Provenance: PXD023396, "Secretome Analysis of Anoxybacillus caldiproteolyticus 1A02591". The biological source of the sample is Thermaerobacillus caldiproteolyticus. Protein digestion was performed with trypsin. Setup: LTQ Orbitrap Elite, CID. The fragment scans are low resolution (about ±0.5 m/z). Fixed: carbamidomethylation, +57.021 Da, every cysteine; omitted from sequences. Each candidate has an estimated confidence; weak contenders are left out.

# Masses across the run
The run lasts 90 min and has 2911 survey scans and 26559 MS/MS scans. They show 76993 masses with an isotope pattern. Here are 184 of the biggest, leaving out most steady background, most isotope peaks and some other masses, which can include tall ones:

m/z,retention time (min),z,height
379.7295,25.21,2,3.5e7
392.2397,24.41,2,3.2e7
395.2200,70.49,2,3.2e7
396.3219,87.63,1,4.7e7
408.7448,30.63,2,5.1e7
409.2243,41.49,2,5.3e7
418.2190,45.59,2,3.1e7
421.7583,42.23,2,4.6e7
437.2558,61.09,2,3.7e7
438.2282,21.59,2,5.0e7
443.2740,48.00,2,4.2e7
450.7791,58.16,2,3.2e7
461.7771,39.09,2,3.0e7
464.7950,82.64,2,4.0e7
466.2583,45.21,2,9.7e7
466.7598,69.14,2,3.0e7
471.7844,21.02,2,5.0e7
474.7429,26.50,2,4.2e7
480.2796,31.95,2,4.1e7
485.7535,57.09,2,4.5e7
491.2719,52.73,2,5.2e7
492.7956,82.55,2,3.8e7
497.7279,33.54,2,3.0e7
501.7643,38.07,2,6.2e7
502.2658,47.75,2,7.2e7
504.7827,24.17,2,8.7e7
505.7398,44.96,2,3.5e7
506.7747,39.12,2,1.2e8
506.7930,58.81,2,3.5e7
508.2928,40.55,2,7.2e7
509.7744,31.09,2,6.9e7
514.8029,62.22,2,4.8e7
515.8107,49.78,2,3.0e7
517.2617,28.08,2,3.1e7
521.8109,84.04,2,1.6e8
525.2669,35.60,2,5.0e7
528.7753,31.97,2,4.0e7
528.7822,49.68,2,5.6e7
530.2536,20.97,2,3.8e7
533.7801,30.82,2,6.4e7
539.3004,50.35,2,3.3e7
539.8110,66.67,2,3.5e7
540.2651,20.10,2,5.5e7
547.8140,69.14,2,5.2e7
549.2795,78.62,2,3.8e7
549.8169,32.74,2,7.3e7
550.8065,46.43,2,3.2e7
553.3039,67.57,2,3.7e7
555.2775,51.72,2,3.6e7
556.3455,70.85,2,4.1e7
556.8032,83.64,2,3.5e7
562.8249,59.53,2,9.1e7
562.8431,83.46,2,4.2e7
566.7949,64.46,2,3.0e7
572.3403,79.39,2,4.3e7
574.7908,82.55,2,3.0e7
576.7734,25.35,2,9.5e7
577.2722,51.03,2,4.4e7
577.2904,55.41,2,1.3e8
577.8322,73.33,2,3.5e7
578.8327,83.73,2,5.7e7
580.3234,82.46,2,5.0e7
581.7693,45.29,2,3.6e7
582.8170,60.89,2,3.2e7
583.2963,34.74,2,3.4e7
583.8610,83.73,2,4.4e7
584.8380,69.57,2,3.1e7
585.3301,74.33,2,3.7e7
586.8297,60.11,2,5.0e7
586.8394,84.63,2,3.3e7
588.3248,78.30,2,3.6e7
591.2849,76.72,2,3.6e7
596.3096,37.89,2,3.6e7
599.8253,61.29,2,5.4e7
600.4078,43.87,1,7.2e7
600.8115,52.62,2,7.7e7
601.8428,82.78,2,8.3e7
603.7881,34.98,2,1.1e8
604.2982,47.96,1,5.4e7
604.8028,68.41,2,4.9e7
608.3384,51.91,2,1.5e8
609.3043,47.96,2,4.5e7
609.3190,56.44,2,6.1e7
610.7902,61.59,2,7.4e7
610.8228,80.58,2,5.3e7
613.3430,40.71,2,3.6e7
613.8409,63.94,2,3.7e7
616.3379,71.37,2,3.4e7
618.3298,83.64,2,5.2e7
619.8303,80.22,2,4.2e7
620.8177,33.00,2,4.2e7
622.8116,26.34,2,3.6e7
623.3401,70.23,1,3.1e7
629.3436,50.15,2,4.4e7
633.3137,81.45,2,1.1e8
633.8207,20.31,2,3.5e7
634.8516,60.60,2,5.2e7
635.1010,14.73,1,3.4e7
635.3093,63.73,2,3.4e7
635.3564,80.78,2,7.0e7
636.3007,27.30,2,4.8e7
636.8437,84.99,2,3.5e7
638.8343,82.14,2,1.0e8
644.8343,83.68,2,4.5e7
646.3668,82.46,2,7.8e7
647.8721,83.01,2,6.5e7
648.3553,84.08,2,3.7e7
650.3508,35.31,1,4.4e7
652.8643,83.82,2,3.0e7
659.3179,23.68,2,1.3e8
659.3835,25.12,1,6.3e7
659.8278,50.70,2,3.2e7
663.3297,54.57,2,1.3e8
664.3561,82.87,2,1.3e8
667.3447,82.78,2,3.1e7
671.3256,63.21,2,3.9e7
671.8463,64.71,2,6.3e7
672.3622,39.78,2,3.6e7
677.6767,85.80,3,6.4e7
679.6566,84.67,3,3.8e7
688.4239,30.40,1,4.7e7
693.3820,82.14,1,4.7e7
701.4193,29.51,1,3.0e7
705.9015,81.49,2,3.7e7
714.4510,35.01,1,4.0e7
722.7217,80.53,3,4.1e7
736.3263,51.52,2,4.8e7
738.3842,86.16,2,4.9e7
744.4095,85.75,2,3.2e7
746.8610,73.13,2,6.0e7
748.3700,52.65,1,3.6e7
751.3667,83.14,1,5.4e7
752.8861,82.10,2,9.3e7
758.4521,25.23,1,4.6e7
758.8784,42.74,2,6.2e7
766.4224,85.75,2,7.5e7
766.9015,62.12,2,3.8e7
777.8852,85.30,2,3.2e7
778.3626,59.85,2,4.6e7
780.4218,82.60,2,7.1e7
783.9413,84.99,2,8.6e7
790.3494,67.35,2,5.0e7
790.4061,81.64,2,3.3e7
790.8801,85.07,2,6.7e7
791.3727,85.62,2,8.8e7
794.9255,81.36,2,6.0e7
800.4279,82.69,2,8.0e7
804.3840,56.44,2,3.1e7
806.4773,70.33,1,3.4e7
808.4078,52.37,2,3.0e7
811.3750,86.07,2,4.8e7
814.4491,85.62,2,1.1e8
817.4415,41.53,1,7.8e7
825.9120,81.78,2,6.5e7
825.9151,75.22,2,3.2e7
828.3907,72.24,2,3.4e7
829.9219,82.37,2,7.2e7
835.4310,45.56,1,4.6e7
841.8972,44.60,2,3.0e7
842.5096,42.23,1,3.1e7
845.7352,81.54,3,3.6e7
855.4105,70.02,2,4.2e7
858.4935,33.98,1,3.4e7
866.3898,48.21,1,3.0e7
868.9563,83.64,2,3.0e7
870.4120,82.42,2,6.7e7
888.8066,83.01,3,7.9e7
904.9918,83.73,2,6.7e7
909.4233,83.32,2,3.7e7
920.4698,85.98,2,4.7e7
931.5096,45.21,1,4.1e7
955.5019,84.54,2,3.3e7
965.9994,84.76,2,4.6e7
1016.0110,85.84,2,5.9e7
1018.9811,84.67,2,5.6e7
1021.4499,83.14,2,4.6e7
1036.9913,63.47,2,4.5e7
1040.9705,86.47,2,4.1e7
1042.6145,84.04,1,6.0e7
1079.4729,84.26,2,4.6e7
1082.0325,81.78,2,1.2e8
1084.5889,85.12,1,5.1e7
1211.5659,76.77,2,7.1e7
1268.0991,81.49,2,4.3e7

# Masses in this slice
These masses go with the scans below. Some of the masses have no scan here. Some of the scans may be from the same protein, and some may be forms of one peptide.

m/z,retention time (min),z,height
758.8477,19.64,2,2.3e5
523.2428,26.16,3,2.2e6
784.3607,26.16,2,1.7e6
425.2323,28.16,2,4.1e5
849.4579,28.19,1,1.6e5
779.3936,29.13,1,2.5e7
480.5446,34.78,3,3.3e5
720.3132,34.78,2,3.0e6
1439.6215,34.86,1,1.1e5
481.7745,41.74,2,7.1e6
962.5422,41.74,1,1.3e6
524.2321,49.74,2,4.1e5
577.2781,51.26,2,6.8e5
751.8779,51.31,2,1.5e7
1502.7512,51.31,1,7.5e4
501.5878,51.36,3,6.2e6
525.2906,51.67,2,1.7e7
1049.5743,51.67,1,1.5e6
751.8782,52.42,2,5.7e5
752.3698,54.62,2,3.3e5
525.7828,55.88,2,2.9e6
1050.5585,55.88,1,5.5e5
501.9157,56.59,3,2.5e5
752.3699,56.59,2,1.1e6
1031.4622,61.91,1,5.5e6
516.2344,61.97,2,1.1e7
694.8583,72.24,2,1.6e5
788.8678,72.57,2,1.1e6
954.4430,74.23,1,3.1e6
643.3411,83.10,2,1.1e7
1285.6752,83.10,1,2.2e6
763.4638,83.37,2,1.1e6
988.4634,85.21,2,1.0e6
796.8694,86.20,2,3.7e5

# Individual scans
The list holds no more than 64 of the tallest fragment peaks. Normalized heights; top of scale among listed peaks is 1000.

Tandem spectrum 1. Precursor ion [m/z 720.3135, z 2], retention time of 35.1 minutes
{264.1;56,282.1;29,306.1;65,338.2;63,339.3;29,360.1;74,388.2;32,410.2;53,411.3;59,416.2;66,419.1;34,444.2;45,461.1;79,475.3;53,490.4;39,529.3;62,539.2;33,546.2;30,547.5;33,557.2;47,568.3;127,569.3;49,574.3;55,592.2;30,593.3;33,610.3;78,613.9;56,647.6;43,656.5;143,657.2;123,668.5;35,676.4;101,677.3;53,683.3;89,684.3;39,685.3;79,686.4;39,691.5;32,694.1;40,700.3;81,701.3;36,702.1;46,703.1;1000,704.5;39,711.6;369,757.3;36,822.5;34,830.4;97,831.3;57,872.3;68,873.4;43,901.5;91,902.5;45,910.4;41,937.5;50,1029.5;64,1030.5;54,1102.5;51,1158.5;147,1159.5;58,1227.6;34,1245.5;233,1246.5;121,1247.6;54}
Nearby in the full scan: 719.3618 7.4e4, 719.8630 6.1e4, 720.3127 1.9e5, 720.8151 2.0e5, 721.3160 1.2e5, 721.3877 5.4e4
Fragment matches: y2 +YR at 338.2, y4 +TE at 568.3, y5 +D at 683.3, y6 +F at 830.4, y7 +A at 901.5, y8 +Q at 1029.5, y9 +E at 1158.5, y10 +S at 1245.5, b3 +GHS at 282.1, b4 +E at 411.3, b5 +Q at 539.2, b6 +A at 610.3, b7 +F at 757.3, b8 +D at 872.3, b10 +TE at 1102.5, y10-18 at 1227.6, b3-18 at 264.1, b6-18 at 592.2, b6-17 at 593.3, precursor-18^2+ at 711.6, y4 isotope at 569.3, y5 isotope at 684.3, y6 isotope at 831.3, b8 isotope at 873.4, y7 isotope at 902.5, y9 isotope at 1159.5, y10 isotope at 1246.5
Putative peptide: GHSEQAFDTEYR 0.99
Protein: Peptide/nickel transport system substrate-binding protein (HNR31_003217, A0A7W0C114, Thermaerobacillus caldiproteolyticus)

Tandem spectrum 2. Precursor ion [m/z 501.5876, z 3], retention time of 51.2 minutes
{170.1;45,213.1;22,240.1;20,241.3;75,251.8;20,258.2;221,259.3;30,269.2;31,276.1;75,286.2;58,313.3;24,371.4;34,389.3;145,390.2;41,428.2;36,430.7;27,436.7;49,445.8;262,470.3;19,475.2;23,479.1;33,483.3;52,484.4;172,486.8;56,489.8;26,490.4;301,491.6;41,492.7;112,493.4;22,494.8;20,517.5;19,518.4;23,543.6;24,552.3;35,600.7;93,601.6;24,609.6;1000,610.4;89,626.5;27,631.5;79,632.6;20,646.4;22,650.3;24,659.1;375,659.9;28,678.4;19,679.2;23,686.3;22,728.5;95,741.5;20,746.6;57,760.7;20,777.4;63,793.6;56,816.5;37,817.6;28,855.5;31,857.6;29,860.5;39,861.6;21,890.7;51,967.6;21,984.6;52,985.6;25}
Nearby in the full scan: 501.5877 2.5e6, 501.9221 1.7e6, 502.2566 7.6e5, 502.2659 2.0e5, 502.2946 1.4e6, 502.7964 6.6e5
Fragment matches: y2 +EK at 276.1, y3 +L at 389.3, y5 +EL at 631.5, y7 +ND at 860.5, y8^2+ +K at 494.8, y9^2+ +D at 552.3, y10^2+ +N at 609.6, y11^2+ +V at 659.1, b2 +WV at 286.2, b7^2+ at 436.7, y4-18 at 484.4, y6-18 at 728.5, a2 or y2-18 at 258.2, y10-18^2+ or y10-17^2+ at 600.7, y3 isotope at 390.2, y5 isotope at 632.6, y7 isotope at 861.6
Putative peptide: WVNDKNDELLEK 0.99
Protein: Peptide/nickel transport system substrate-binding protein (HNR31_003217, A0A7W0C114, Thermaerobacillus caldiproteolyticus)

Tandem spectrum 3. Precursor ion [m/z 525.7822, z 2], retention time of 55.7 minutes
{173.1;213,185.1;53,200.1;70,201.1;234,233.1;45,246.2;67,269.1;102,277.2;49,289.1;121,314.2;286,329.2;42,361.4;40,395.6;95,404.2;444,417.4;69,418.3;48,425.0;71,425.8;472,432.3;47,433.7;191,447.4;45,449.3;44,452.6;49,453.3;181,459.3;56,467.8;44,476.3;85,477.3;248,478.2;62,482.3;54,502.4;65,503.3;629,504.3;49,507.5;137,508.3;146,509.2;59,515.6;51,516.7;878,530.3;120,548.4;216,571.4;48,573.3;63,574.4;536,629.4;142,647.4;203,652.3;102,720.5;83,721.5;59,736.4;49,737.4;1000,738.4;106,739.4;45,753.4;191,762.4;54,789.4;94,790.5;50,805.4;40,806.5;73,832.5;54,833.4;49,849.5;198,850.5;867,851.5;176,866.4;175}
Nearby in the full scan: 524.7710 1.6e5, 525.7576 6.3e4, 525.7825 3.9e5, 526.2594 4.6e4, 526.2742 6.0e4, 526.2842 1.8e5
Fragment matches: y2 +NR at 289.1, y3 +N[+0.9840] at 404.2, y4 +V at 503.3, y5 +A at 574.4, y6 +Y at 737.4, y7 +I at 850.5, y7^2+ at 425.8, y8^2+ +I at 482.3, b2 +SI at 201.1, b3 +I at 314.2, b4 +Y at 477.3, b5 +A at 548.4, b6 +V at 647.4, b7 +N[+0.9840] at 762.4, b4-18 at 459.3, b5-18 at 530.3, b6-18 at 629.4, a2 at 173.1, a4 at 449.3, precursor-18^2+ at 516.7, b4 isotope at 478.2, y4 isotope at 504.3, y6 isotope at 738.4, y7 isotope at 851.5
Putative peptide: SIIYAVN[+0.9840]NR 0.95
Protein: Peptide/nickel transport system substrate-binding protein (HNR31_003217, A0A7W0C114, Thermaerobacillus caldiproteolyticus)

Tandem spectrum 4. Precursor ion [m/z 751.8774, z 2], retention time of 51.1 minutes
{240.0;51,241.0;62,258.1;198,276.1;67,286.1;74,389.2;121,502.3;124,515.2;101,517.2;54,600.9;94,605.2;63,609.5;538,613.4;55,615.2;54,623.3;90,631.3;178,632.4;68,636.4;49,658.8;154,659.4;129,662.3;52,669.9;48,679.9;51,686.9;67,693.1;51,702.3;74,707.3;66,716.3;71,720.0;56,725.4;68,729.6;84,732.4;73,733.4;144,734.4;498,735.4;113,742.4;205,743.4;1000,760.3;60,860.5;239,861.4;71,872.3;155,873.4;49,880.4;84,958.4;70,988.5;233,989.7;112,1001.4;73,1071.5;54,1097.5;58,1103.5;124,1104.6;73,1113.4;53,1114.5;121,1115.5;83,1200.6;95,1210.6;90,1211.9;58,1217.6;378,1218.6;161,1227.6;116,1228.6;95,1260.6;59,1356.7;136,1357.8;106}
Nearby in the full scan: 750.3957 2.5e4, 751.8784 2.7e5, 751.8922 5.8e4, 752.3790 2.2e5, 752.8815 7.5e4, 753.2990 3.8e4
The same neutral mass as scan 2, in a different charge state and at about the same time. The peaks in common include scan 2's b2, y2, y3, y5, y7, y10^2+ and y11^2+.
Fragment matches: y2 +EK at 276.1, y3 +L at 389.2, y4 +L at 502.3, y5 +E at 631.3, y7 +ND at 860.5, y8 +K at 988.5, y9 +D at 1103.5, y10 +N at 1217.6, y10^2+ at 609.5, y11^2+ +V at 658.8, b2 +WV at 286.1, b4 +ND at 515.2, b7 +KND at 872.3, b8 +E at 1001.4, b9 +L at 1114.5, b10 +L at 1227.6, b11 +E at 1356.7, y5-18 at 613.4, y10-17 at 1200.6, b9-17 at 1097.5, b10-17 at 1210.6, a2 or y2-18 at 258.1, y5 isotope at 632.4, y7 isotope at 861.4, b7 isotope at 873.4, y9 isotope at 1104.6, b9 isotope at 1115.5, y10 isotope at 1218.6, b10 isotope at 1228.6, b11 isotope at 1357.8
Putative peptide: WVNDKNDELLEK 0.99
Protein: Peptide/nickel transport system substrate-binding protein (HNR31_003217, A0A7W0C114, Thermaerobacillus caldiproteolyticus)

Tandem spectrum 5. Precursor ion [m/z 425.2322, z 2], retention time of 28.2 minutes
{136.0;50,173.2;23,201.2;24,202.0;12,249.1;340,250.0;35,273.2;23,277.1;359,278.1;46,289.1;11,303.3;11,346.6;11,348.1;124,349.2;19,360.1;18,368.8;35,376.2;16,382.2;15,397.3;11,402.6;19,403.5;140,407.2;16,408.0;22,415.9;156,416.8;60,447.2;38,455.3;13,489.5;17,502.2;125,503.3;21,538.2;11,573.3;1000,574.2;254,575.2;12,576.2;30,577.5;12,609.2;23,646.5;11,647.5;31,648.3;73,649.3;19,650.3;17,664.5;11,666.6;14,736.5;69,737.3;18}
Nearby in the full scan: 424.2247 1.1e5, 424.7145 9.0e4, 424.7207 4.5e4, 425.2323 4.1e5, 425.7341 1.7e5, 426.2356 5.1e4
Fragment matches: y4 at 502.2, y5 +A at 573.3, y6^2+ +Y at 368.8, b2 +IY at 277.1, b3 +A at 348.1, b4 +V at 447.2, a2 at 249.1, precursor-18^2+ at 415.9, Imm-Y at 136.0, y4 isotope at 503.3, y5 isotope at 574.2
Putative peptide: IYAVNNR 0.99
Protein: Peptide/nickel transport system substrate-binding protein (HNR31_003217, A0A7W0C114, Thermaerobacillus caldiproteolyticus)

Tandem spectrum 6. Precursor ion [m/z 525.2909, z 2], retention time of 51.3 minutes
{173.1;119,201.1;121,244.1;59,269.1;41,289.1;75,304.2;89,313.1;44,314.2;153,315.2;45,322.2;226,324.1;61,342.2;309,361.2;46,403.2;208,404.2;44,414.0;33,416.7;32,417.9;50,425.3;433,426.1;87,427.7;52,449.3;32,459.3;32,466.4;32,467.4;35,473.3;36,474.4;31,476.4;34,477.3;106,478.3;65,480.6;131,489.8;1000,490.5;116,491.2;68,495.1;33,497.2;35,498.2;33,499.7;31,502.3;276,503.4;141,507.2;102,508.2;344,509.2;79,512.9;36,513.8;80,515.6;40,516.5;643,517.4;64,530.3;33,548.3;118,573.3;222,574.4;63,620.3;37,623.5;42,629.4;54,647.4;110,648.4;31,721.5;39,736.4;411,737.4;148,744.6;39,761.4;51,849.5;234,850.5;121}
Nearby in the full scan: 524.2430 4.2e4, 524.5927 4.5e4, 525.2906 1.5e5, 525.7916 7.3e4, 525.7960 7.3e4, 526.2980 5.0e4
Compared with scan 3, this peptide measures about 0.98 Da lighter. The peaks in common include scan 3's b2, b3, b4, b5, b6, y2 and y7^2+.
Fragment matches: y2 +NR at 289.1, y3 +N at 403.2, y4 +V at 502.3, y5 +A at 573.3, y6 +Y at 736.4, y7 +I at 849.5, y7^2+ at 425.3, b2 +SI at 201.1, b3 +I at 314.2, b4 +Y at 477.3, b5 +A at 548.3, b6 +V at 647.4, b7 +N at 761.4, b4-18 at 459.3, b5-18 at 530.3, b6-18 at 629.4, a2 at 173.1, a4 at 449.3, precursor-18^2+ at 516.5, y3 isotope at 404.2, y5 isotope at 574.4, b6 isotope at 648.4, y6 isotope at 737.4, y7 isotope at 850.5
Putative peptide: SIIYAVNNR 0.99
Protein: Peptide/nickel transport system substrate-binding protein (HNR31_003217, A0A7W0C114, Thermaerobacillus caldiproteolyticus)

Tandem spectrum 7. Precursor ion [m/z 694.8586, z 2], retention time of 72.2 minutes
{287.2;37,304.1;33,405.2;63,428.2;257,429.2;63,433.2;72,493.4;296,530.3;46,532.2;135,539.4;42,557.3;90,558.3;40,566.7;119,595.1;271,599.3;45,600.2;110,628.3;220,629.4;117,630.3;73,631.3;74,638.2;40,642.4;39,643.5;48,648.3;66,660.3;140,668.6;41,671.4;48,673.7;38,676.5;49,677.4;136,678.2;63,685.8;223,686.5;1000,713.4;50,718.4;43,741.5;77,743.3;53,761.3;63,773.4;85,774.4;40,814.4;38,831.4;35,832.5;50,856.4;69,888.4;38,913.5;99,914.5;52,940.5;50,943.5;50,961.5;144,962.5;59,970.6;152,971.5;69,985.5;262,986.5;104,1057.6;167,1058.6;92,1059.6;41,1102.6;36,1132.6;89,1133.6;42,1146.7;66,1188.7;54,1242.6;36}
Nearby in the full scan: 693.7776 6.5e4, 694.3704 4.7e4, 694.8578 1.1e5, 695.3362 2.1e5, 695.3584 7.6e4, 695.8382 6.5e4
Fragment matches: y4 at 428.2, y5 +E at 557.3, y6 +A at 628.3, y7 +I at 741.5, y9 +GD at 913.5, y10 +G at 970.6, y11 +S at 1057.6, y12 +M at 1188.7, y12^2+ at 595.1, b7 at 648.3, b8 +I at 761.3, b9 +A at 832.5, b10 +E at 961.5, b13 +PLA at 1242.6, y5-18 at 539.4, b8-18 at 743.3, b9-18 at 814.4, b10-18 at 943.5, precursor-18^2+ at 685.8, y4 isotope at 429.2, y5 isotope at 558.3, y6 isotope at 629.4, y9 isotope at 914.5, b10 isotope at 962.5, y10 isotope at 971.5, y11 isotope at 1058.6
Putative peptide: LSMSGGDIAEPLAK 0.99
Protein: Peptide/nickel transport system substrate-binding protein (HNR31_003217, A0A7W0C114, Thermaerobacillus caldiproteolyticus)

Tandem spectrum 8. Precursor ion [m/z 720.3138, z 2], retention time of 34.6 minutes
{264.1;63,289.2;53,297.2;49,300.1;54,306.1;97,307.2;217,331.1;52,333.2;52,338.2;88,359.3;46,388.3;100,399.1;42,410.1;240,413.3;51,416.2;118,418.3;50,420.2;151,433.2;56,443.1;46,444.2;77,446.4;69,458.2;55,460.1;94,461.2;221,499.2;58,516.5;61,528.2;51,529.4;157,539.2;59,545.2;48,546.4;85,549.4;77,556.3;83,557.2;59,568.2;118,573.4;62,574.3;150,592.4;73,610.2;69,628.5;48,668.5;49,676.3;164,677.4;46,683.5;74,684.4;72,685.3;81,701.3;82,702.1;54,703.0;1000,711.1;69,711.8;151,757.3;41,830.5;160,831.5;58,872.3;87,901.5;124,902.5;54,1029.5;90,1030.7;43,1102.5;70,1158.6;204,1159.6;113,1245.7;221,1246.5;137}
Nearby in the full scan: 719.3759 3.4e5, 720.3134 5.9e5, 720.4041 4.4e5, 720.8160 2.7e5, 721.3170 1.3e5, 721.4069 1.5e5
The same precursor as scan 1. Shared peaks include scan 1's y2, y4, y5, y6, y7, y8, y9 and y10.
Fragment matches: y2 +YR at 338.2, y4 +TE at 568.2, y5 +D at 683.5, y6 +F at 830.5, y6^2+ at 416.2, y7 +A at 901.5, y8 +Q at 1029.5, y9 +E at 1158.6, y10 +S at 1245.7, b5 at 539.2, b6 +A at 610.2, b7 +F at 757.3, b8 +D at 872.3, b10 +TE at 1102.5, b3-18 at 264.1, b6-18 at 592.4, y6 isotope at 831.5, y7 isotope at 902.5, y9 isotope at 1159.6, y10 isotope at 1246.5
Putative peptide: GHSEQAFDTEYR 0.99
Protein: Peptide/nickel transport system substrate-binding protein (HNR31_003217, A0A7W0C114, Thermaerobacillus caldiproteolyticus)

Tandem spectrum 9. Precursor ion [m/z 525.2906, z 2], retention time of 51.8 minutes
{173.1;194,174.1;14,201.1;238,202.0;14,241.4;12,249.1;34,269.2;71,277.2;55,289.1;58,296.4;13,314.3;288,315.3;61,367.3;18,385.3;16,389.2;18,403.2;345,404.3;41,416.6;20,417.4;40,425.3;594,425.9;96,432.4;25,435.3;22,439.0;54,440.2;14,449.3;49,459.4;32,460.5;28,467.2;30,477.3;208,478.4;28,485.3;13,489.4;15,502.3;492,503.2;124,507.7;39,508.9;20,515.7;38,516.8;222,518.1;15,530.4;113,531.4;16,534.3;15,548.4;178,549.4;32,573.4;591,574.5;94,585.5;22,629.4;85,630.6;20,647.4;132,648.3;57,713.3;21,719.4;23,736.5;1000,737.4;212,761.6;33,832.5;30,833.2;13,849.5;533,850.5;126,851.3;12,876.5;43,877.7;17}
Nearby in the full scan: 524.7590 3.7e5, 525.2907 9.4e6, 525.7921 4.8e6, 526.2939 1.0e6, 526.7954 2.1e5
The same precursor as scan 6. The peaks in common include scan 6's b7, y2, y3, y4, y5, y6, y7 and y7^2+.
Fragment matches: y2 +NR at 289.1, y3 +N at 403.2, y4 +V at 502.3, y5 +A at 573.4, y6 +Y at 736.5, y7 +I at 849.5, y7^2+ at 425.3, b2 +SI at 201.1, b3 +I at 314.3, b4 +Y at 477.3, b5 +A at 548.4, b6 +V at 647.4, b7 +N at 761.6, y6-17 at 719.4, y7-17 at 832.5, b4-18 at 459.4, b5-18 at 530.4, b6-18 at 629.4, a2 at 173.1, a4 at 449.3, y3 isotope at 404.3, b4 isotope at 478.4, y4 isotope at 503.2, b5-18 isotope at 531.4, b5 isotope at 549.4, y5 isotope at 574.5, b6 isotope at 648.3, y6 isotope at 737.4, y7 isotope at 850.5
Putative peptide: SIIYAVNNR 0.99
Protein: Peptide/nickel transport system substrate-binding protein (HNR31_003217, A0A7W0C114, Thermaerobacillus caldiproteolyticus)

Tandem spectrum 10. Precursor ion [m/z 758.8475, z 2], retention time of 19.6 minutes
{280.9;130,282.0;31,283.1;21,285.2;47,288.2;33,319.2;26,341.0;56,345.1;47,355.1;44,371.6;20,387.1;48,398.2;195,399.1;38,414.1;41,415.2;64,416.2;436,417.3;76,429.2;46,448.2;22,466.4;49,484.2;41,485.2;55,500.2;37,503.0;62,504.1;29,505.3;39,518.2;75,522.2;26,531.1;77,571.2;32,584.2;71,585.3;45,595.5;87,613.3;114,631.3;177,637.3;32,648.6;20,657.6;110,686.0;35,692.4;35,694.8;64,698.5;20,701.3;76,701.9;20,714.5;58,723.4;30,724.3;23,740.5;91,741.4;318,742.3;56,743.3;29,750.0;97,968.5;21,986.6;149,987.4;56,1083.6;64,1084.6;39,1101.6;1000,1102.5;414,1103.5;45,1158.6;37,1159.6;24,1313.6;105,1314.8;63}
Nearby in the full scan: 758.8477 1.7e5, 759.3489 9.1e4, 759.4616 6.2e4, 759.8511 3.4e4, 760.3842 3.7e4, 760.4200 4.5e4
Fragment matches: nothing assigned
Putative peptide: no reliable match

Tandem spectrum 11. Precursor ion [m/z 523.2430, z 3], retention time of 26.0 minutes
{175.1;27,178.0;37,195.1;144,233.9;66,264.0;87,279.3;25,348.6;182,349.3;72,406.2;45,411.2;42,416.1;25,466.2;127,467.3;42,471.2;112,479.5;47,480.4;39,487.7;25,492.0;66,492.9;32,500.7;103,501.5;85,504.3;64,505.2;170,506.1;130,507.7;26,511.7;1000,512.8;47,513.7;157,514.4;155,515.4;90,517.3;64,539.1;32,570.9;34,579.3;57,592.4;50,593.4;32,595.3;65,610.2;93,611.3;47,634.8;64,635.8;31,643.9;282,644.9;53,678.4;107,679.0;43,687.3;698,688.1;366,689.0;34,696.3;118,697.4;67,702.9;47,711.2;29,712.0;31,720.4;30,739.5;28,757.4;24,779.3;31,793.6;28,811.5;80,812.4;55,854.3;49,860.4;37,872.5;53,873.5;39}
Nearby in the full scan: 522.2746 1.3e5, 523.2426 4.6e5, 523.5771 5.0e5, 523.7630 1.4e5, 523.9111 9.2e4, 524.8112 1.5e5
Compared with scan 8, the neutral mass is about 128.09 Da heavier. Recurring here: that scan's b5, b6 and b7. Moved by the same mass: that scan's y2 to 466.2 (y3 here), y4 to 696.3 (y5 here), y5 to 811.5 (y6 here).
Fragment matches: y3 +YRK at 466.2, y4 +E at 595.3, y5 +T at 696.3, y5^2+ at 348.6, y6 +D at 811.5, y6^2+ at 406.2, y9^2+ +QAF at 579.3, y10^2+ +E at 643.9, y11^2+ +S at 687.3, b2 +GH at 195.1, b4 +SE at 411.2, b5 +Q at 539.1, b6 +A at 610.2, b7 +F at 757.4, b3-18 at 264.0, b8-18 at 854.3, y7-17^2+ or y7-18^2+ at 471.2, y5-18 or y11-18^2+ at 678.4, y3 isotope at 467.3, b6 isotope at 611.3, y5 isotope at 697.4
Putative peptide: GHSEQAFDTEYRK 0.99
Protein: Peptide/nickel transport system substrate-binding protein (HNR31_003217, A0A7W0C114, Thermaerobacillus caldiproteolyticus)

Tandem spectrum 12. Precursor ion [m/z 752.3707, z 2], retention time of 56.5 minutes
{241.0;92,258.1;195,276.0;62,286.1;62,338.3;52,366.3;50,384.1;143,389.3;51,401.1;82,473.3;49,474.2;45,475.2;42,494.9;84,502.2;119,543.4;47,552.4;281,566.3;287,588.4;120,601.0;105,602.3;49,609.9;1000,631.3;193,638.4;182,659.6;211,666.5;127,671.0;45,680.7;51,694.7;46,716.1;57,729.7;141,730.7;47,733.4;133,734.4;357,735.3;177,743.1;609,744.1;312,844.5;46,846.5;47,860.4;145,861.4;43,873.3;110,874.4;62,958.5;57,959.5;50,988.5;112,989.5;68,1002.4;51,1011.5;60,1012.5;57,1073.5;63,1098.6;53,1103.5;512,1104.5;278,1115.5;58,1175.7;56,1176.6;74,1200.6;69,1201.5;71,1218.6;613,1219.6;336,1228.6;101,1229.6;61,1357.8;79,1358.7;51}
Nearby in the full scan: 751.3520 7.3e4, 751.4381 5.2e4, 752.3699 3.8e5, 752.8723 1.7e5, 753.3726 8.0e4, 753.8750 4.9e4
Against scan 2, the neutral mass is about 0.99 Da heavier. The peaks in common include that scan's b2, y2, y3, y5, y7, y8^2+, y9^2+ and y10^2+.
Fragment matches: y2 +EK at 276.0, y3 +L at 389.3, y4 +L at 502.2, y5 +E at 631.3, y7 +ND at 860.4, y8 +K at 988.5, y8^2+ at 494.9, y9 +D at 1103.5, y9^2+ at 552.4, y10 +N[+0.9840] at 1218.6, y10^2+ at 609.9, y11^2+ +V at 659.6, b2 +WV at 286.1, b3 +N[+0.9840] at 401.1, b7 at 873.3, b8 +E at 1002.4, b9 +L at 1115.5, b10 +L at 1228.6, y10-17 at 1201.5, y10-18^2+ at 601.0, b3-17 at 384.1, b9-17 at 1098.6, a2 or y2-18 at 258.1, precursor-18^2+ at 743.1, y7 isotope at 861.4, b7 isotope at 874.4, y8 isotope at 989.5, y9 isotope at 1104.5, y10 isotope at 1219.6, b10 isotope at 1229.6
Putative peptide: WVN[+0.9840]DKNDELLEK 0.99
Protein: Peptide/nickel transport system substrate-binding protein (HNR31_003217, A0A7W0C114, Thermaerobacillus caldiproteolyticus)

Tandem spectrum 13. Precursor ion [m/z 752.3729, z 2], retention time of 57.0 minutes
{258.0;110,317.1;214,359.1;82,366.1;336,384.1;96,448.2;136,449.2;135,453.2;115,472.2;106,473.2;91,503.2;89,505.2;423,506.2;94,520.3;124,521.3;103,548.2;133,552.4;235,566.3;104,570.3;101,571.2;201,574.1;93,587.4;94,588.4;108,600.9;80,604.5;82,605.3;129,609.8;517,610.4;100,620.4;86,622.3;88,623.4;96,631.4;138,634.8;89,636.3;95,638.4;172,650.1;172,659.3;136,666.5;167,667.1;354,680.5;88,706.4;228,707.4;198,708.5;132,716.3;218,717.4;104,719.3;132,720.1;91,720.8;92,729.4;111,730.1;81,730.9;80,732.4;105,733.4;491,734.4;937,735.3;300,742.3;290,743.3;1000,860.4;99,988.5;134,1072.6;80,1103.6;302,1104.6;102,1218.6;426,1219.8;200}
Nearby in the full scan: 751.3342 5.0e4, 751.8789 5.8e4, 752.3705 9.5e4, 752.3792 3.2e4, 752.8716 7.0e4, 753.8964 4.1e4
The same precursor as scan 12. Recurring here: that scan's y5, y7, y8, y9, y9^2+, y10, y10^2+ and y11^2+.
Fragment matches: y5 at 631.4, y7 +ND at 860.4, y8 +K at 988.5, y9 +D at 1103.6, y9^2+ at 552.4, y10 +N[+0.9840] at 1218.6, y10^2+ at 609.8, y11^2+ +V at 659.3, y6-17 at 729.4, b3-17 at 384.1, a2 or y2-18 at 258.0, precursor-18^2+ at 743.3, y9 isotope at 1104.6
Putative peptide: WVN[+0.9840]DKNDELLEK 0.99
Protein: Peptide/nickel transport system substrate-binding protein (HNR31_003217, A0A7W0C114, Thermaerobacillus caldiproteolyticus)

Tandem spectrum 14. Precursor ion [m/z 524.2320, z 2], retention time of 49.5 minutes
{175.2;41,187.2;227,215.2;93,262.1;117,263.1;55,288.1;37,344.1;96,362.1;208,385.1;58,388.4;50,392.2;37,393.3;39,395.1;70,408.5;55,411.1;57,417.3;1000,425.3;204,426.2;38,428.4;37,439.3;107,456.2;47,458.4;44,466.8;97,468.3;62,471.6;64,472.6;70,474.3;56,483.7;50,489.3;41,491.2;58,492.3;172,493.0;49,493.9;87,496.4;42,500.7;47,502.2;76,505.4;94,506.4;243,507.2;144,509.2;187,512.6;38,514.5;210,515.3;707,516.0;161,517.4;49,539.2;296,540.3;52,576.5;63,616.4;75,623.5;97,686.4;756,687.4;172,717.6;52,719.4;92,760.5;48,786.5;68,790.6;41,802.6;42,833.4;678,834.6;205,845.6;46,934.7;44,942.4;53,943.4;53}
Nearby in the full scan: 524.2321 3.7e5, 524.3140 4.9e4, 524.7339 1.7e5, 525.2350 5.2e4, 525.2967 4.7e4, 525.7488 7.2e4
Fragment matches: y1 +R at 175.2, y2 +S at 262.1, y3 +Y at 425.3, y4 +N at 539.2, y5 +F at 686.4, y6 +M[+15.9949] at 833.4, y6^2+ at 417.3, y7^2+ +V at 466.8, b2 +DV at 215.2, b3 +M[+15.9949] at 362.1, b4 +F at 509.2, b6 +NY at 786.5, b3-18 at 344.1, b4-18 at 491.2, a2 at 187.2, precursor-18^2+ at 515.3, y3 isotope at 426.2, y4 isotope at 540.3, y5 isotope at 687.4, y6 isotope at 834.6
Putative peptide: DVM[+15.9949]FNYSR 0.99
Protein: Peptide/nickel transport system substrate-binding protein (HNR31_003217, A0A7W0C114, Thermaerobacillus caldiproteolyticus)

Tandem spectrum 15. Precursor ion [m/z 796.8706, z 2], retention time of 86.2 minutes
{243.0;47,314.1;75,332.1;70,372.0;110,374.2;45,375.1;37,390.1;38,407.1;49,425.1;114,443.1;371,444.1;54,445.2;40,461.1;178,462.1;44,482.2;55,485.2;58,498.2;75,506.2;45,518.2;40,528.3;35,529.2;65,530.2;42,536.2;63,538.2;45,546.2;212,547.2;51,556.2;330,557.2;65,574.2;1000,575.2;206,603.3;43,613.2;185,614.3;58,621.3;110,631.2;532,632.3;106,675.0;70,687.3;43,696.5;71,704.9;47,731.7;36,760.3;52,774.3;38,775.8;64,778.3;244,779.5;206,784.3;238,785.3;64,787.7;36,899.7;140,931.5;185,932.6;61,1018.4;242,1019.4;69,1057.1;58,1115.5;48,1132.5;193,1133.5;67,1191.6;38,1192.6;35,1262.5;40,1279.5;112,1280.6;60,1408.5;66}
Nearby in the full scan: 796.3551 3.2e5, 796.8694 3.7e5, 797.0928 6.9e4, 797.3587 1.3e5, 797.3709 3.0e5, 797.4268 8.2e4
Fragment matches: y4 at 506.2, y5 +D at 621.3, y6 +Y at 784.3, y7 +F at 931.5, y8 +S at 1018.4, y9 +N at 1132.5, y10 +F at 1279.5, y11 +E at 1408.5, y11^2+ at 704.9, b3 +LAE at 314.1, b4 +F at 461.1, y5-18 at 603.3, y9-17 at 1115.5, y10-17 at 1262.5, y10-18^2+ at 631.2, b4-18 at 443.1, b4-18 isotope at 444.1, b4 isotope at 462.1, y6 isotope at 785.3, y7 isotope at 932.6, y8 isotope at 1019.4, y9 isotope at 1133.5, y10 isotope at 1280.6
Putative peptide: LAEFNSFYDMVEK 0.99
Protein: Peptide/nickel transport system substrate-binding protein (HNR31_003217, A0A7W0C114, Thermaerobacillus caldiproteolyticus)

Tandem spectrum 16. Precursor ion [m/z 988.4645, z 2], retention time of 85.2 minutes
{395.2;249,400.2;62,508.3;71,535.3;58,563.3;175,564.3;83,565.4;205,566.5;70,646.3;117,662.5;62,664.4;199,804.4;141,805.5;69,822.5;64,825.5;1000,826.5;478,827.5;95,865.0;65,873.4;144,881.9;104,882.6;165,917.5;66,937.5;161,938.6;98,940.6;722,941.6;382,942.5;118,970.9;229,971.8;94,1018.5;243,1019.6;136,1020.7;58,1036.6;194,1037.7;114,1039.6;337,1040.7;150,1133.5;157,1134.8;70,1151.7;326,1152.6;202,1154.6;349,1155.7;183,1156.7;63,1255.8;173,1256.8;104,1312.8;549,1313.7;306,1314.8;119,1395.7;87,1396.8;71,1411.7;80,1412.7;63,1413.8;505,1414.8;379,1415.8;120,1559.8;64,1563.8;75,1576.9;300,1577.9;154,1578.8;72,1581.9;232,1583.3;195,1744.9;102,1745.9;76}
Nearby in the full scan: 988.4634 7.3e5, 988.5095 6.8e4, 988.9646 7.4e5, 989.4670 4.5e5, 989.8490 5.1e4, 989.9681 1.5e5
Fragment matches: y3 +YGR at 395.2, y4 +L at 508.3, y5 +G at 565.4, y7 +PY at 825.5, y8 +D at 940.6, y9 +V at 1039.6, y10 +D at 1154.6, y11 +T at 1255.8, y12 +G at 1312.8, y13 +T at 1413.8, y14 +Y at 1576.9, y15^2+ +W at 881.9, y16^2+ +A at 917.5, b4 at 400.2, b5 +Y at 563.3, b6 +T at 664.4, b8 +GT at 822.5, b9 +D at 937.5, b10 +V at 1036.6, b11 +D at 1151.7, b13 +PY at 1411.7, b15 +GL at 1581.9, b16 +Y at 1744.9, y13-18 at 1395.7, y14-17 at 1559.8, b6-18 at 646.3, b8-18 at 804.4, b10-18 at 1018.5, b11-18 at 1133.5, b15-18 at 1563.8, a5 at 535.3, b5 isotope at 564.3, y5 isotope at 566.5, b8-18 isotope at 805.5, y7 isotope at 826.5, b9 isotope at 938.6, y8 isotope at 941.6, b10-18 isotope at 1019.6, b10 isotope at 1037.7, y9 isotope at 1040.7, b11 isotope at 1152.6, y10 isotope at 1155.7, y11 isotope at 1256.8, y12 isotope at 1313.7, b13 isotope at 1412.7, y13 isotope at 1414.8, y14 isotope at 1577.9
Putative peptide: AAAWYTGTDVDPYGLYGR 0.99
Protein: Peptide/nickel transport system substrate-binding protein (HNR31_003217, A0A7W0C114, Thermaerobacillus caldiproteolyticus)

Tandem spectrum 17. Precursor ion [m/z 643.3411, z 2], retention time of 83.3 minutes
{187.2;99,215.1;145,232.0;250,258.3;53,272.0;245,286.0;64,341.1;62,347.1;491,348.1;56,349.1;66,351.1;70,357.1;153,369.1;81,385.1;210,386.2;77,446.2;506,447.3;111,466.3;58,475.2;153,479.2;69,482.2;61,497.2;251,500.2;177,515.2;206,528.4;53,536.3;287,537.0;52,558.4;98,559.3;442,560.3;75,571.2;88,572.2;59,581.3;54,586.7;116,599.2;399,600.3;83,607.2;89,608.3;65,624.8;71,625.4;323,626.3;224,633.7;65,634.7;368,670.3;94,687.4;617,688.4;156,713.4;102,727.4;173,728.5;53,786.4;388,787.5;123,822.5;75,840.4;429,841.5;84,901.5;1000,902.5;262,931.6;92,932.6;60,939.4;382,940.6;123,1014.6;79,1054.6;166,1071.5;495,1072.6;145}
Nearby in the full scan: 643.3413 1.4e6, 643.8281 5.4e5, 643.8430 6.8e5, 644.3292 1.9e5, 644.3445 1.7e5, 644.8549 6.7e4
Fragment matches: y2 +GR at 232.0, y3 +D at 347.1, y4 +V at 446.2, y5 +L at 559.3, y6 +Q at 687.4, y7 +V at 786.4, y8 +D at 901.5, y9 +L at 1014.6, y10 +G at 1071.5, y10^2+ at 536.3, b2 +DV at 215.1, b3 +G at 272.0, b4 +L at 385.1, b5 +D at 500.2, b6 +V at 599.2, b7 +Q at 727.4, b8 +L at 840.4, b9 +V at 939.4, y6-17 at 670.3, b5-18 at 482.2, b6-18 at 581.3, a2 at 187.2, a4 at 357.1, b10 or y10-17 at 1054.6, precursor-18^2+ at 634.7, b4 isotope at 386.2, y4 isotope at 447.3, y5 isotope at 560.3, b6 isotope at 600.3, y6 isotope at 688.4, b7 isotope at 728.5, y7 isotope at 787.5, b8 isotope at 841.5, y8 isotope at 902.5, b9 isotope at 940.6, y10 isotope at 1072.6
Putative peptide: DVGLDVQLVDGR 0.99
Protein: Peptide/nickel transport system substrate-binding protein (HNR31_003217, A0A7W0C114, Thermaerobacillus caldiproteolyticus)

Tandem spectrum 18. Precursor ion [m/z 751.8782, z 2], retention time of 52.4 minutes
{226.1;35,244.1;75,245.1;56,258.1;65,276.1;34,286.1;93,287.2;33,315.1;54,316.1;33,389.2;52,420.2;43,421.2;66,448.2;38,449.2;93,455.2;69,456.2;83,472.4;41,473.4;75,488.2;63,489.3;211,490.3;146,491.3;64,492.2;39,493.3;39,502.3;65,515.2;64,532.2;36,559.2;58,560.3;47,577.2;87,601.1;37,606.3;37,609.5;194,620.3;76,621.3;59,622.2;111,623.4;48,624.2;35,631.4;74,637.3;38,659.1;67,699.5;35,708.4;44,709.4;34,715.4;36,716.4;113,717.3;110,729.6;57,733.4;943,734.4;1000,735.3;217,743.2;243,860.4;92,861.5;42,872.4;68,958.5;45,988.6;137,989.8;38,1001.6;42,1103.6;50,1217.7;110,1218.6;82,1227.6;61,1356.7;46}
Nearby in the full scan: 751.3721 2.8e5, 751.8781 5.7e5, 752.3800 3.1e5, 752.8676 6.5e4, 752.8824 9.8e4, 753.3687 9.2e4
Same neutral mass as scan 2, at another charge. The peaks in common include that scan's b2, y2, y3, y5, y7 and y10^2+.
Fragment matches: y2 +EK at 276.1, y3 +L at 389.2, y4 +L at 502.3, y5 +E at 631.4, y7 +ND at 860.4, y8 +K at 988.6, y9 +D at 1103.6, y10 +N at 1217.7, y10^2+ at 609.5, b2 +WV at 286.1, b4 +ND at 515.2, b7 +KND at 872.4, b8 +E at 1001.6, b10 +LL at 1227.6, b11 +E at 1356.7, precursor-18^2+ at 743.2, y7 isotope at 861.5, y8 isotope at 989.8, y10 isotope at 1218.6
Putative peptide: WVNDKNDELLEK 0.99
Protein: Peptide/nickel transport system substrate-binding protein (HNR31_003217, A0A7W0C114, Thermaerobacillus caldiproteolyticus)

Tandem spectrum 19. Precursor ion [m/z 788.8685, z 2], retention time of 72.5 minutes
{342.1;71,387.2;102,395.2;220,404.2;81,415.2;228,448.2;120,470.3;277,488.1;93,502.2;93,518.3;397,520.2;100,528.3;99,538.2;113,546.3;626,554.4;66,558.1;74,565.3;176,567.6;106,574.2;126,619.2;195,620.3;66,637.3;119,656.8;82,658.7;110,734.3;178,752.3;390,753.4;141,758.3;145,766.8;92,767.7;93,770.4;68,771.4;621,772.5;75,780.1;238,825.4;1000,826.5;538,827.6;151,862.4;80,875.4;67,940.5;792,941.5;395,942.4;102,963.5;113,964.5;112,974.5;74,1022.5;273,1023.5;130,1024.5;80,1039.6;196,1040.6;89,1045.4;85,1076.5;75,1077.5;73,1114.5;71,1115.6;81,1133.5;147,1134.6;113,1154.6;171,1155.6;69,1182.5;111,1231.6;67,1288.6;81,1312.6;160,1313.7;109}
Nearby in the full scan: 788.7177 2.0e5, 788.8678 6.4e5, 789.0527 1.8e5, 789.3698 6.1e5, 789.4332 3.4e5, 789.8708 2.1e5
Relative to scan 16, this peptide measures about 399.19 Da lighter. The peaks in common include that scan's y3, y5, y7, y8, y9, y10 and y12. Moved by the same mass: that scan's b9 to 538.2 (b5 here), b10 to 637.3 (b6 here), b11 to 752.3 (b7 here), b15 to 1182.5 (b11 here).
Fragment matches: y3 +YGR at 395.2, y5 +GL at 565.3, y7 +PY at 825.4, y8 +D at 940.5, y9 +V at 1039.6, y10 +D at 1154.6, y12 +GT at 1312.6, y12^2+ at 656.8, b5 at 538.2, b6 +V at 637.3, b7 +D at 752.3, b11 at 1182.5, y9-17 at 1022.5, b5-18 at 520.2, b6-18 at 619.2, b7-18 at 734.3, precursor-18^2+ at 780.1, b7 isotope at 753.4, y7 isotope at 826.5, y8 isotope at 941.5, y9-17 isotope at 1023.5, y9 isotope at 1040.6, y10 isotope at 1155.6, y12 isotope at 1313.7
Putative peptide: YTGTDVDPYGLYGR 0.99
Protein: Peptide/nickel transport system substrate-binding protein (HNR31_003217, A0A7W0C114, Thermaerobacillus caldiproteolyticus)

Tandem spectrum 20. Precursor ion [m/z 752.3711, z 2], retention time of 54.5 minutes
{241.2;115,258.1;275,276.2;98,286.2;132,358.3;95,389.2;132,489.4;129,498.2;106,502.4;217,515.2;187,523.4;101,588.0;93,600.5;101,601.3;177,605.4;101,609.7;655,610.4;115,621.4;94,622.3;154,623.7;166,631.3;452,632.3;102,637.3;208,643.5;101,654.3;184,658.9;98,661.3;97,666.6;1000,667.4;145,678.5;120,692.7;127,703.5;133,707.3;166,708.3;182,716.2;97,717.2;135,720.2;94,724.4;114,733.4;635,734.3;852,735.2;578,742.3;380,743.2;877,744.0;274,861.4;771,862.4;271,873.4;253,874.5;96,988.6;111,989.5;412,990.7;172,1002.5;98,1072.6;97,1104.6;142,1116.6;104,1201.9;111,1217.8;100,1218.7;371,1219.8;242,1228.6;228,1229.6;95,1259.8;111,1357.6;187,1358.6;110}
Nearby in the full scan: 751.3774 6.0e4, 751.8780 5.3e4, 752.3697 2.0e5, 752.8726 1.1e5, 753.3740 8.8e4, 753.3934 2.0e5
The same precursor as scan 12, but 2 min earlier. A modification may sit on another residue here, which would move the fragments between the two sites. The peaks in common include scan 12's b8, b10, y2, y3, y4, y5, y10 and y10^2+.
Fragment matches: y2 +EK at 276.2, y3 +L at 389.2, y4 +L at 502.4, y5 +E at 631.3, y7 +N[+0.9840]D at 861.4, y8 +K at 989.5, y9 +D at 1104.6, y10 +N at 1218.7, y10^2+ at 609.7, b2 +WV at 286.2, b4 +ND at 515.2, b5 +K at 643.5, b7 +N[+0.9840]D at 873.4, b8 +E at 1002.5, b10 +LL at 1228.6, b11 +E at 1357.6, b4-17 at 498.2, a2 or y2-18 at 258.1, precursor-18^2+ at 743.2, y5 isotope at 632.3, y7 isotope at 862.4, b7 isotope at 874.5, y8 isotope at 990.7, y10 isotope at 1219.8, b10 isotope at 1229.6, b11 isotope at 1358.6
Putative peptide: WVNDKN[+0.9840]DELLEK 0.90
Protein: Peptide/nickel transport system substrate-binding protein (HNR31_003217, A0A7W0C114, Thermaerobacillus caldiproteolyticus)

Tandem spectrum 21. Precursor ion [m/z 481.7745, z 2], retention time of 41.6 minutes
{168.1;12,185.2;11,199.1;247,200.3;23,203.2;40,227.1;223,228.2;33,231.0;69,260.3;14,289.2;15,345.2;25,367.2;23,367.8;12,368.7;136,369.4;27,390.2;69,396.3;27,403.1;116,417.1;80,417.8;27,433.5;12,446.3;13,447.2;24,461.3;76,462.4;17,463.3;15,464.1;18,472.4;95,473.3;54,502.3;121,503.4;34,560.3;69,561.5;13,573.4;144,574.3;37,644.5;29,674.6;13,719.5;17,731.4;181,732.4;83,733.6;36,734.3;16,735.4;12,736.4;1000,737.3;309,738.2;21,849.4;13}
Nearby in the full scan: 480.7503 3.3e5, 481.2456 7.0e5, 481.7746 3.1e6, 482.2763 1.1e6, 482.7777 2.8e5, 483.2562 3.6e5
Compared with scan 9, the neutral mass is about 87.03 Da lighter. Recurring here: scan 9's y3, y4, y5 and y6. Shifted by that mass: that scan's b3 to 227.1 (b2 here), b4 to 390.2 (b3 here), b5 to 461.3 (b4 here), b6 to 560.3 (b5 here).
Fragment matches: y3 +NNR at 403.1, y4 +V at 502.3, y5 +A at 573.4, y6 +Y at 736.4, y6^2+ at 368.7, b2 +II at 227.1, b3 +Y at 390.2, b4 +A at 461.3, b5 +V at 560.3, a2 at 199.1, b4 isotope at 462.4, y4 isotope at 503.4, b5 isotope at 561.5, y5 isotope at 574.3, y6 isotope at 737.3
Putative peptide: IIYAVNNR 0.99
Protein: Peptide/nickel transport system substrate-binding protein (HNR31_003217, A0A7W0C114, Thermaerobacillus caldiproteolyticus)

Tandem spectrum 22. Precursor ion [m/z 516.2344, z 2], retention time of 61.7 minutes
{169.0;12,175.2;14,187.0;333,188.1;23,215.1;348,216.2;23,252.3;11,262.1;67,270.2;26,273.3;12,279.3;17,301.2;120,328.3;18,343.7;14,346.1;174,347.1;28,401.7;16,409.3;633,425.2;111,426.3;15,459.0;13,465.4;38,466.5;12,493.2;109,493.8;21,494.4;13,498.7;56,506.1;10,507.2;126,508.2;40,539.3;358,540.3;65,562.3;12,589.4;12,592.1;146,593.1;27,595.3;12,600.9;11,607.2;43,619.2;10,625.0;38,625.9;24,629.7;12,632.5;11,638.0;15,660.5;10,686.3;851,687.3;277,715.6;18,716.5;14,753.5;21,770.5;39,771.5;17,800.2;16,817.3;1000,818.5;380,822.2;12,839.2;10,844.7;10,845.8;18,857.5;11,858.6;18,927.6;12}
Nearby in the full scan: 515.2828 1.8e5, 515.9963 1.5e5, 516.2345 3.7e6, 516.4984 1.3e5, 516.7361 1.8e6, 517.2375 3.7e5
Against scan 14, the neutral mass is about 16.00 Da lighter. Recurring here: that scan's b2, y2, y3, y4 and y5. Shifted by that mass, divided by the ion's charge: scan 14's b3 to 346.1, b4 to 493.2, b6 to 770.5, y6 to 817.3, y6^2+ to 409.3.
Fragment matches: y2 +SR at 262.1, y3 +Y at 425.2, y4 +N at 539.3, y4^2+ at 270.2, y5 +F at 686.3, y6 +M at 817.3, y6^2+ at 409.3, b2 +DV at 215.1, b3 +M at 346.1, b4 +F at 493.2, b5 +N at 607.2, b6 +Y at 770.5, a2 at 187.0, precursor-18^2+ at 507.2, y3 isotope at 426.3, y4 isotope at 540.3, y5 isotope at 687.3, b6 isotope at 771.5
Putative peptide: DVMFNYSR 0.99
Protein: Peptide/nickel transport system substrate-binding protein (HNR31_003217, A0A7W0C114, Thermaerobacillus caldiproteolyticus)

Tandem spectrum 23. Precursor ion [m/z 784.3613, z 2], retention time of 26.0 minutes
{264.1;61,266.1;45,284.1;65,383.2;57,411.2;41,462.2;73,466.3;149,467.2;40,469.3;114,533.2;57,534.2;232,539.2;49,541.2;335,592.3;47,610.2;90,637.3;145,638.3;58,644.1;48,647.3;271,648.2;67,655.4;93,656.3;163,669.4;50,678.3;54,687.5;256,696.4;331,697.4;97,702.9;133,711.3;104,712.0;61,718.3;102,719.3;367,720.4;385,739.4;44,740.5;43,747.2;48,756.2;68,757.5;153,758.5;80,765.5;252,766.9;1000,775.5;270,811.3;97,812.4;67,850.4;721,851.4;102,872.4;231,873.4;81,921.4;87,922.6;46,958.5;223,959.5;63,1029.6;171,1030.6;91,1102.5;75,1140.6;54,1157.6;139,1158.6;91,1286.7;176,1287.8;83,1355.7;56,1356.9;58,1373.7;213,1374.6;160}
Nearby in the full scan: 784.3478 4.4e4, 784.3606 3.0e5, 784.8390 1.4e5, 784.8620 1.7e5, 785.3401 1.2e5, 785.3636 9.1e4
The same neutral mass as scan 11, at another charge and at about the same time. Shared peaks include scan 11's b4, b5, b6, b7, y3, y5, y6 and y11^2+.
Fragment matches: y3 +YRK at 466.3, y5 +TE at 696.4, y6 +D at 811.3, y7 +F at 958.5, y8 +A at 1029.6, y9 +Q at 1157.6, y10 +E at 1286.7, y11 +S at 1373.7, y11^2+ at 687.5, b4 at 411.2, b5 +Q at 539.2, b6 +A at 610.2, b7 +F at 757.5, b8 +D at 872.4, b10 +TE at 1102.5, b12^2+ +YR at 711.3, y9-17 at 1140.6, y11-18 at 1355.7, b3-18 at 264.1, b6-18 at 592.3, b7-18 at 739.4, a4 at 383.2, precursor-18^2+ at 775.5, y3 isotope at 467.2, y5 isotope at 697.4, b7 isotope at 758.5, b8 isotope at 873.4, y7 isotope at 959.5, y8 isotope at 1030.6, y9 isotope at 1158.6, y10 isotope at 1287.8, y11 isotope at 1374.6
Putative peptide: GHSEQAFDTEYRK 0.99
Protein: Peptide/nickel transport system substrate-binding protein (HNR31_003217, A0A7W0C114, Thermaerobacillus caldiproteolyticus)

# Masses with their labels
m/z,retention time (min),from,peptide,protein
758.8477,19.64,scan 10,not assigned,-
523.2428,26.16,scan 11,GHSEQAFDTEYRK,Peptide/nickel transport system substrate-binding protein (A0A7W0C114)
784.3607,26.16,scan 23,GHSEQAFDTEYRK,Peptide/nickel transport system substrate-binding protein (A0A7W0C114)
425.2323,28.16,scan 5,IYAVNNR,Peptide/nickel transport system substrate-binding protein (A0A7W0C114)
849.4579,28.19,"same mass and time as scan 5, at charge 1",IYAVNNR,Peptide/nickel transport system substrate-binding protein (A0A7W0C114)
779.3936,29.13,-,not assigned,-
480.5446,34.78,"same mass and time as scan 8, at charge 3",GHSEQAFDTEYR,Peptide/nickel transport system substrate-binding protein (A0A7W0C114)
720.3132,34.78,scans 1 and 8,GHSEQAFDTEYR,Peptide/nickel transport system substrate-binding protein (A0A7W0C114)
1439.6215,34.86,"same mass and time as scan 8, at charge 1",GHSEQAFDTEYR,Peptide/nickel transport system substrate-binding protein (A0A7W0C114)
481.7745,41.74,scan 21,IIYAVNNR,Peptide/nickel transport system substrate-binding protein (A0A7W0C114)
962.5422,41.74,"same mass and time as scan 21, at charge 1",IIYAVNNR,Peptide/nickel transport system substrate-binding protein (A0A7W0C114)
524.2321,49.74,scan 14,DVM[+15.9949]FNYSR,Peptide/nickel transport system substrate-binding protein (A0A7W0C114)
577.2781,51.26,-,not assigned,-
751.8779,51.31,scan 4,WVNDKNDELLEK,Peptide/nickel transport system substrate-binding protein (A0A7W0C114)
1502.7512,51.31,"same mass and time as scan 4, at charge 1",WVNDKNDELLEK,Peptide/nickel transport system substrate-binding protein (A0A7W0C114)
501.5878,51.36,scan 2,WVNDKNDELLEK,Peptide/nickel transport system substrate-binding protein (A0A7W0C114)
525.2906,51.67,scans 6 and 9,SIIYAVNNR,Peptide/nickel transport system substrate-binding protein (A0A7W0C114)
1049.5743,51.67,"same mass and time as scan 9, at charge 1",SIIYAVNNR,Peptide/nickel transport system substrate-binding protein (A0A7W0C114)
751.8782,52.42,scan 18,WVNDKNDELLEK,Peptide/nickel transport system substrate-binding protein (A0A7W0C114)
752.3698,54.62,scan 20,WVNDKN[+0.9840]DELLEK,Peptide/nickel transport system substrate-binding protein (A0A7W0C114)
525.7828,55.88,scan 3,SIIYAVN[+0.9840]NR,Peptide/nickel transport system substrate-binding protein (A0A7W0C114)
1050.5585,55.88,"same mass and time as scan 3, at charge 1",SIIYAVN[+0.9840]NR,Peptide/nickel transport system substrate-binding protein (A0A7W0C114)
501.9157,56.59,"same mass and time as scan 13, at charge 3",WVN[+0.9840]DKNDELLEK,Peptide/nickel transport system substrate-binding protein (A0A7W0C114)
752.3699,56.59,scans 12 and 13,WVN[+0.9840]DKNDELLEK,Peptide/nickel transport system substrate-binding protein (A0A7W0C114)
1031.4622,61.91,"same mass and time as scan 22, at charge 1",DVMFNYSR,Peptide/nickel transport system substrate-binding protein (A0A7W0C114)
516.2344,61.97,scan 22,DVMFNYSR,Peptide/nickel transport system substrate-binding protein (A0A7W0C114)
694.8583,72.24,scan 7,LSMSGGDIAEPLAK,Peptide/nickel transport system substrate-binding protein (A0A7W0C114)
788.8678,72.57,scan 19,YTGTDVDPYGLYGR,Peptide/nickel transport system substrate-binding protein (A0A7W0C114)
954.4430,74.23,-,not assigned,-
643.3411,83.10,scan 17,DVGLDVQLVDGR,Peptide/nickel transport system substrate-binding protein (A0A7W0C114)
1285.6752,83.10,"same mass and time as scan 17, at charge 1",DVGLDVQLVDGR,Peptide/nickel transport system substrate-binding protein (A0A7W0C114)
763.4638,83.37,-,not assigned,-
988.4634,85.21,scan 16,AAAWYTGTDVDPYGLYGR,Peptide/nickel transport system substrate-binding protein (A0A7W0C114)
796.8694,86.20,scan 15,LAEFNSFYDMVEK,Peptide/nickel transport system substrate-binding protein (A0A7W0C114)

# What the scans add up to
- Scans 1, 2, 3, 4, 5, 6, 7, 8, 9, 11, 12, 13, 14, 15, 16, 17, 18, 19, 20, 21, 22 and 23: 12 peptides of Peptide/nickel transport system substrate-binding protein (HNR31_003217, A0A7W0C114, Thermaerobacillus caldiproteolyticus). These scans cover residues 434-447, 455-479, 488-538 and 561-569 of its 597 residues.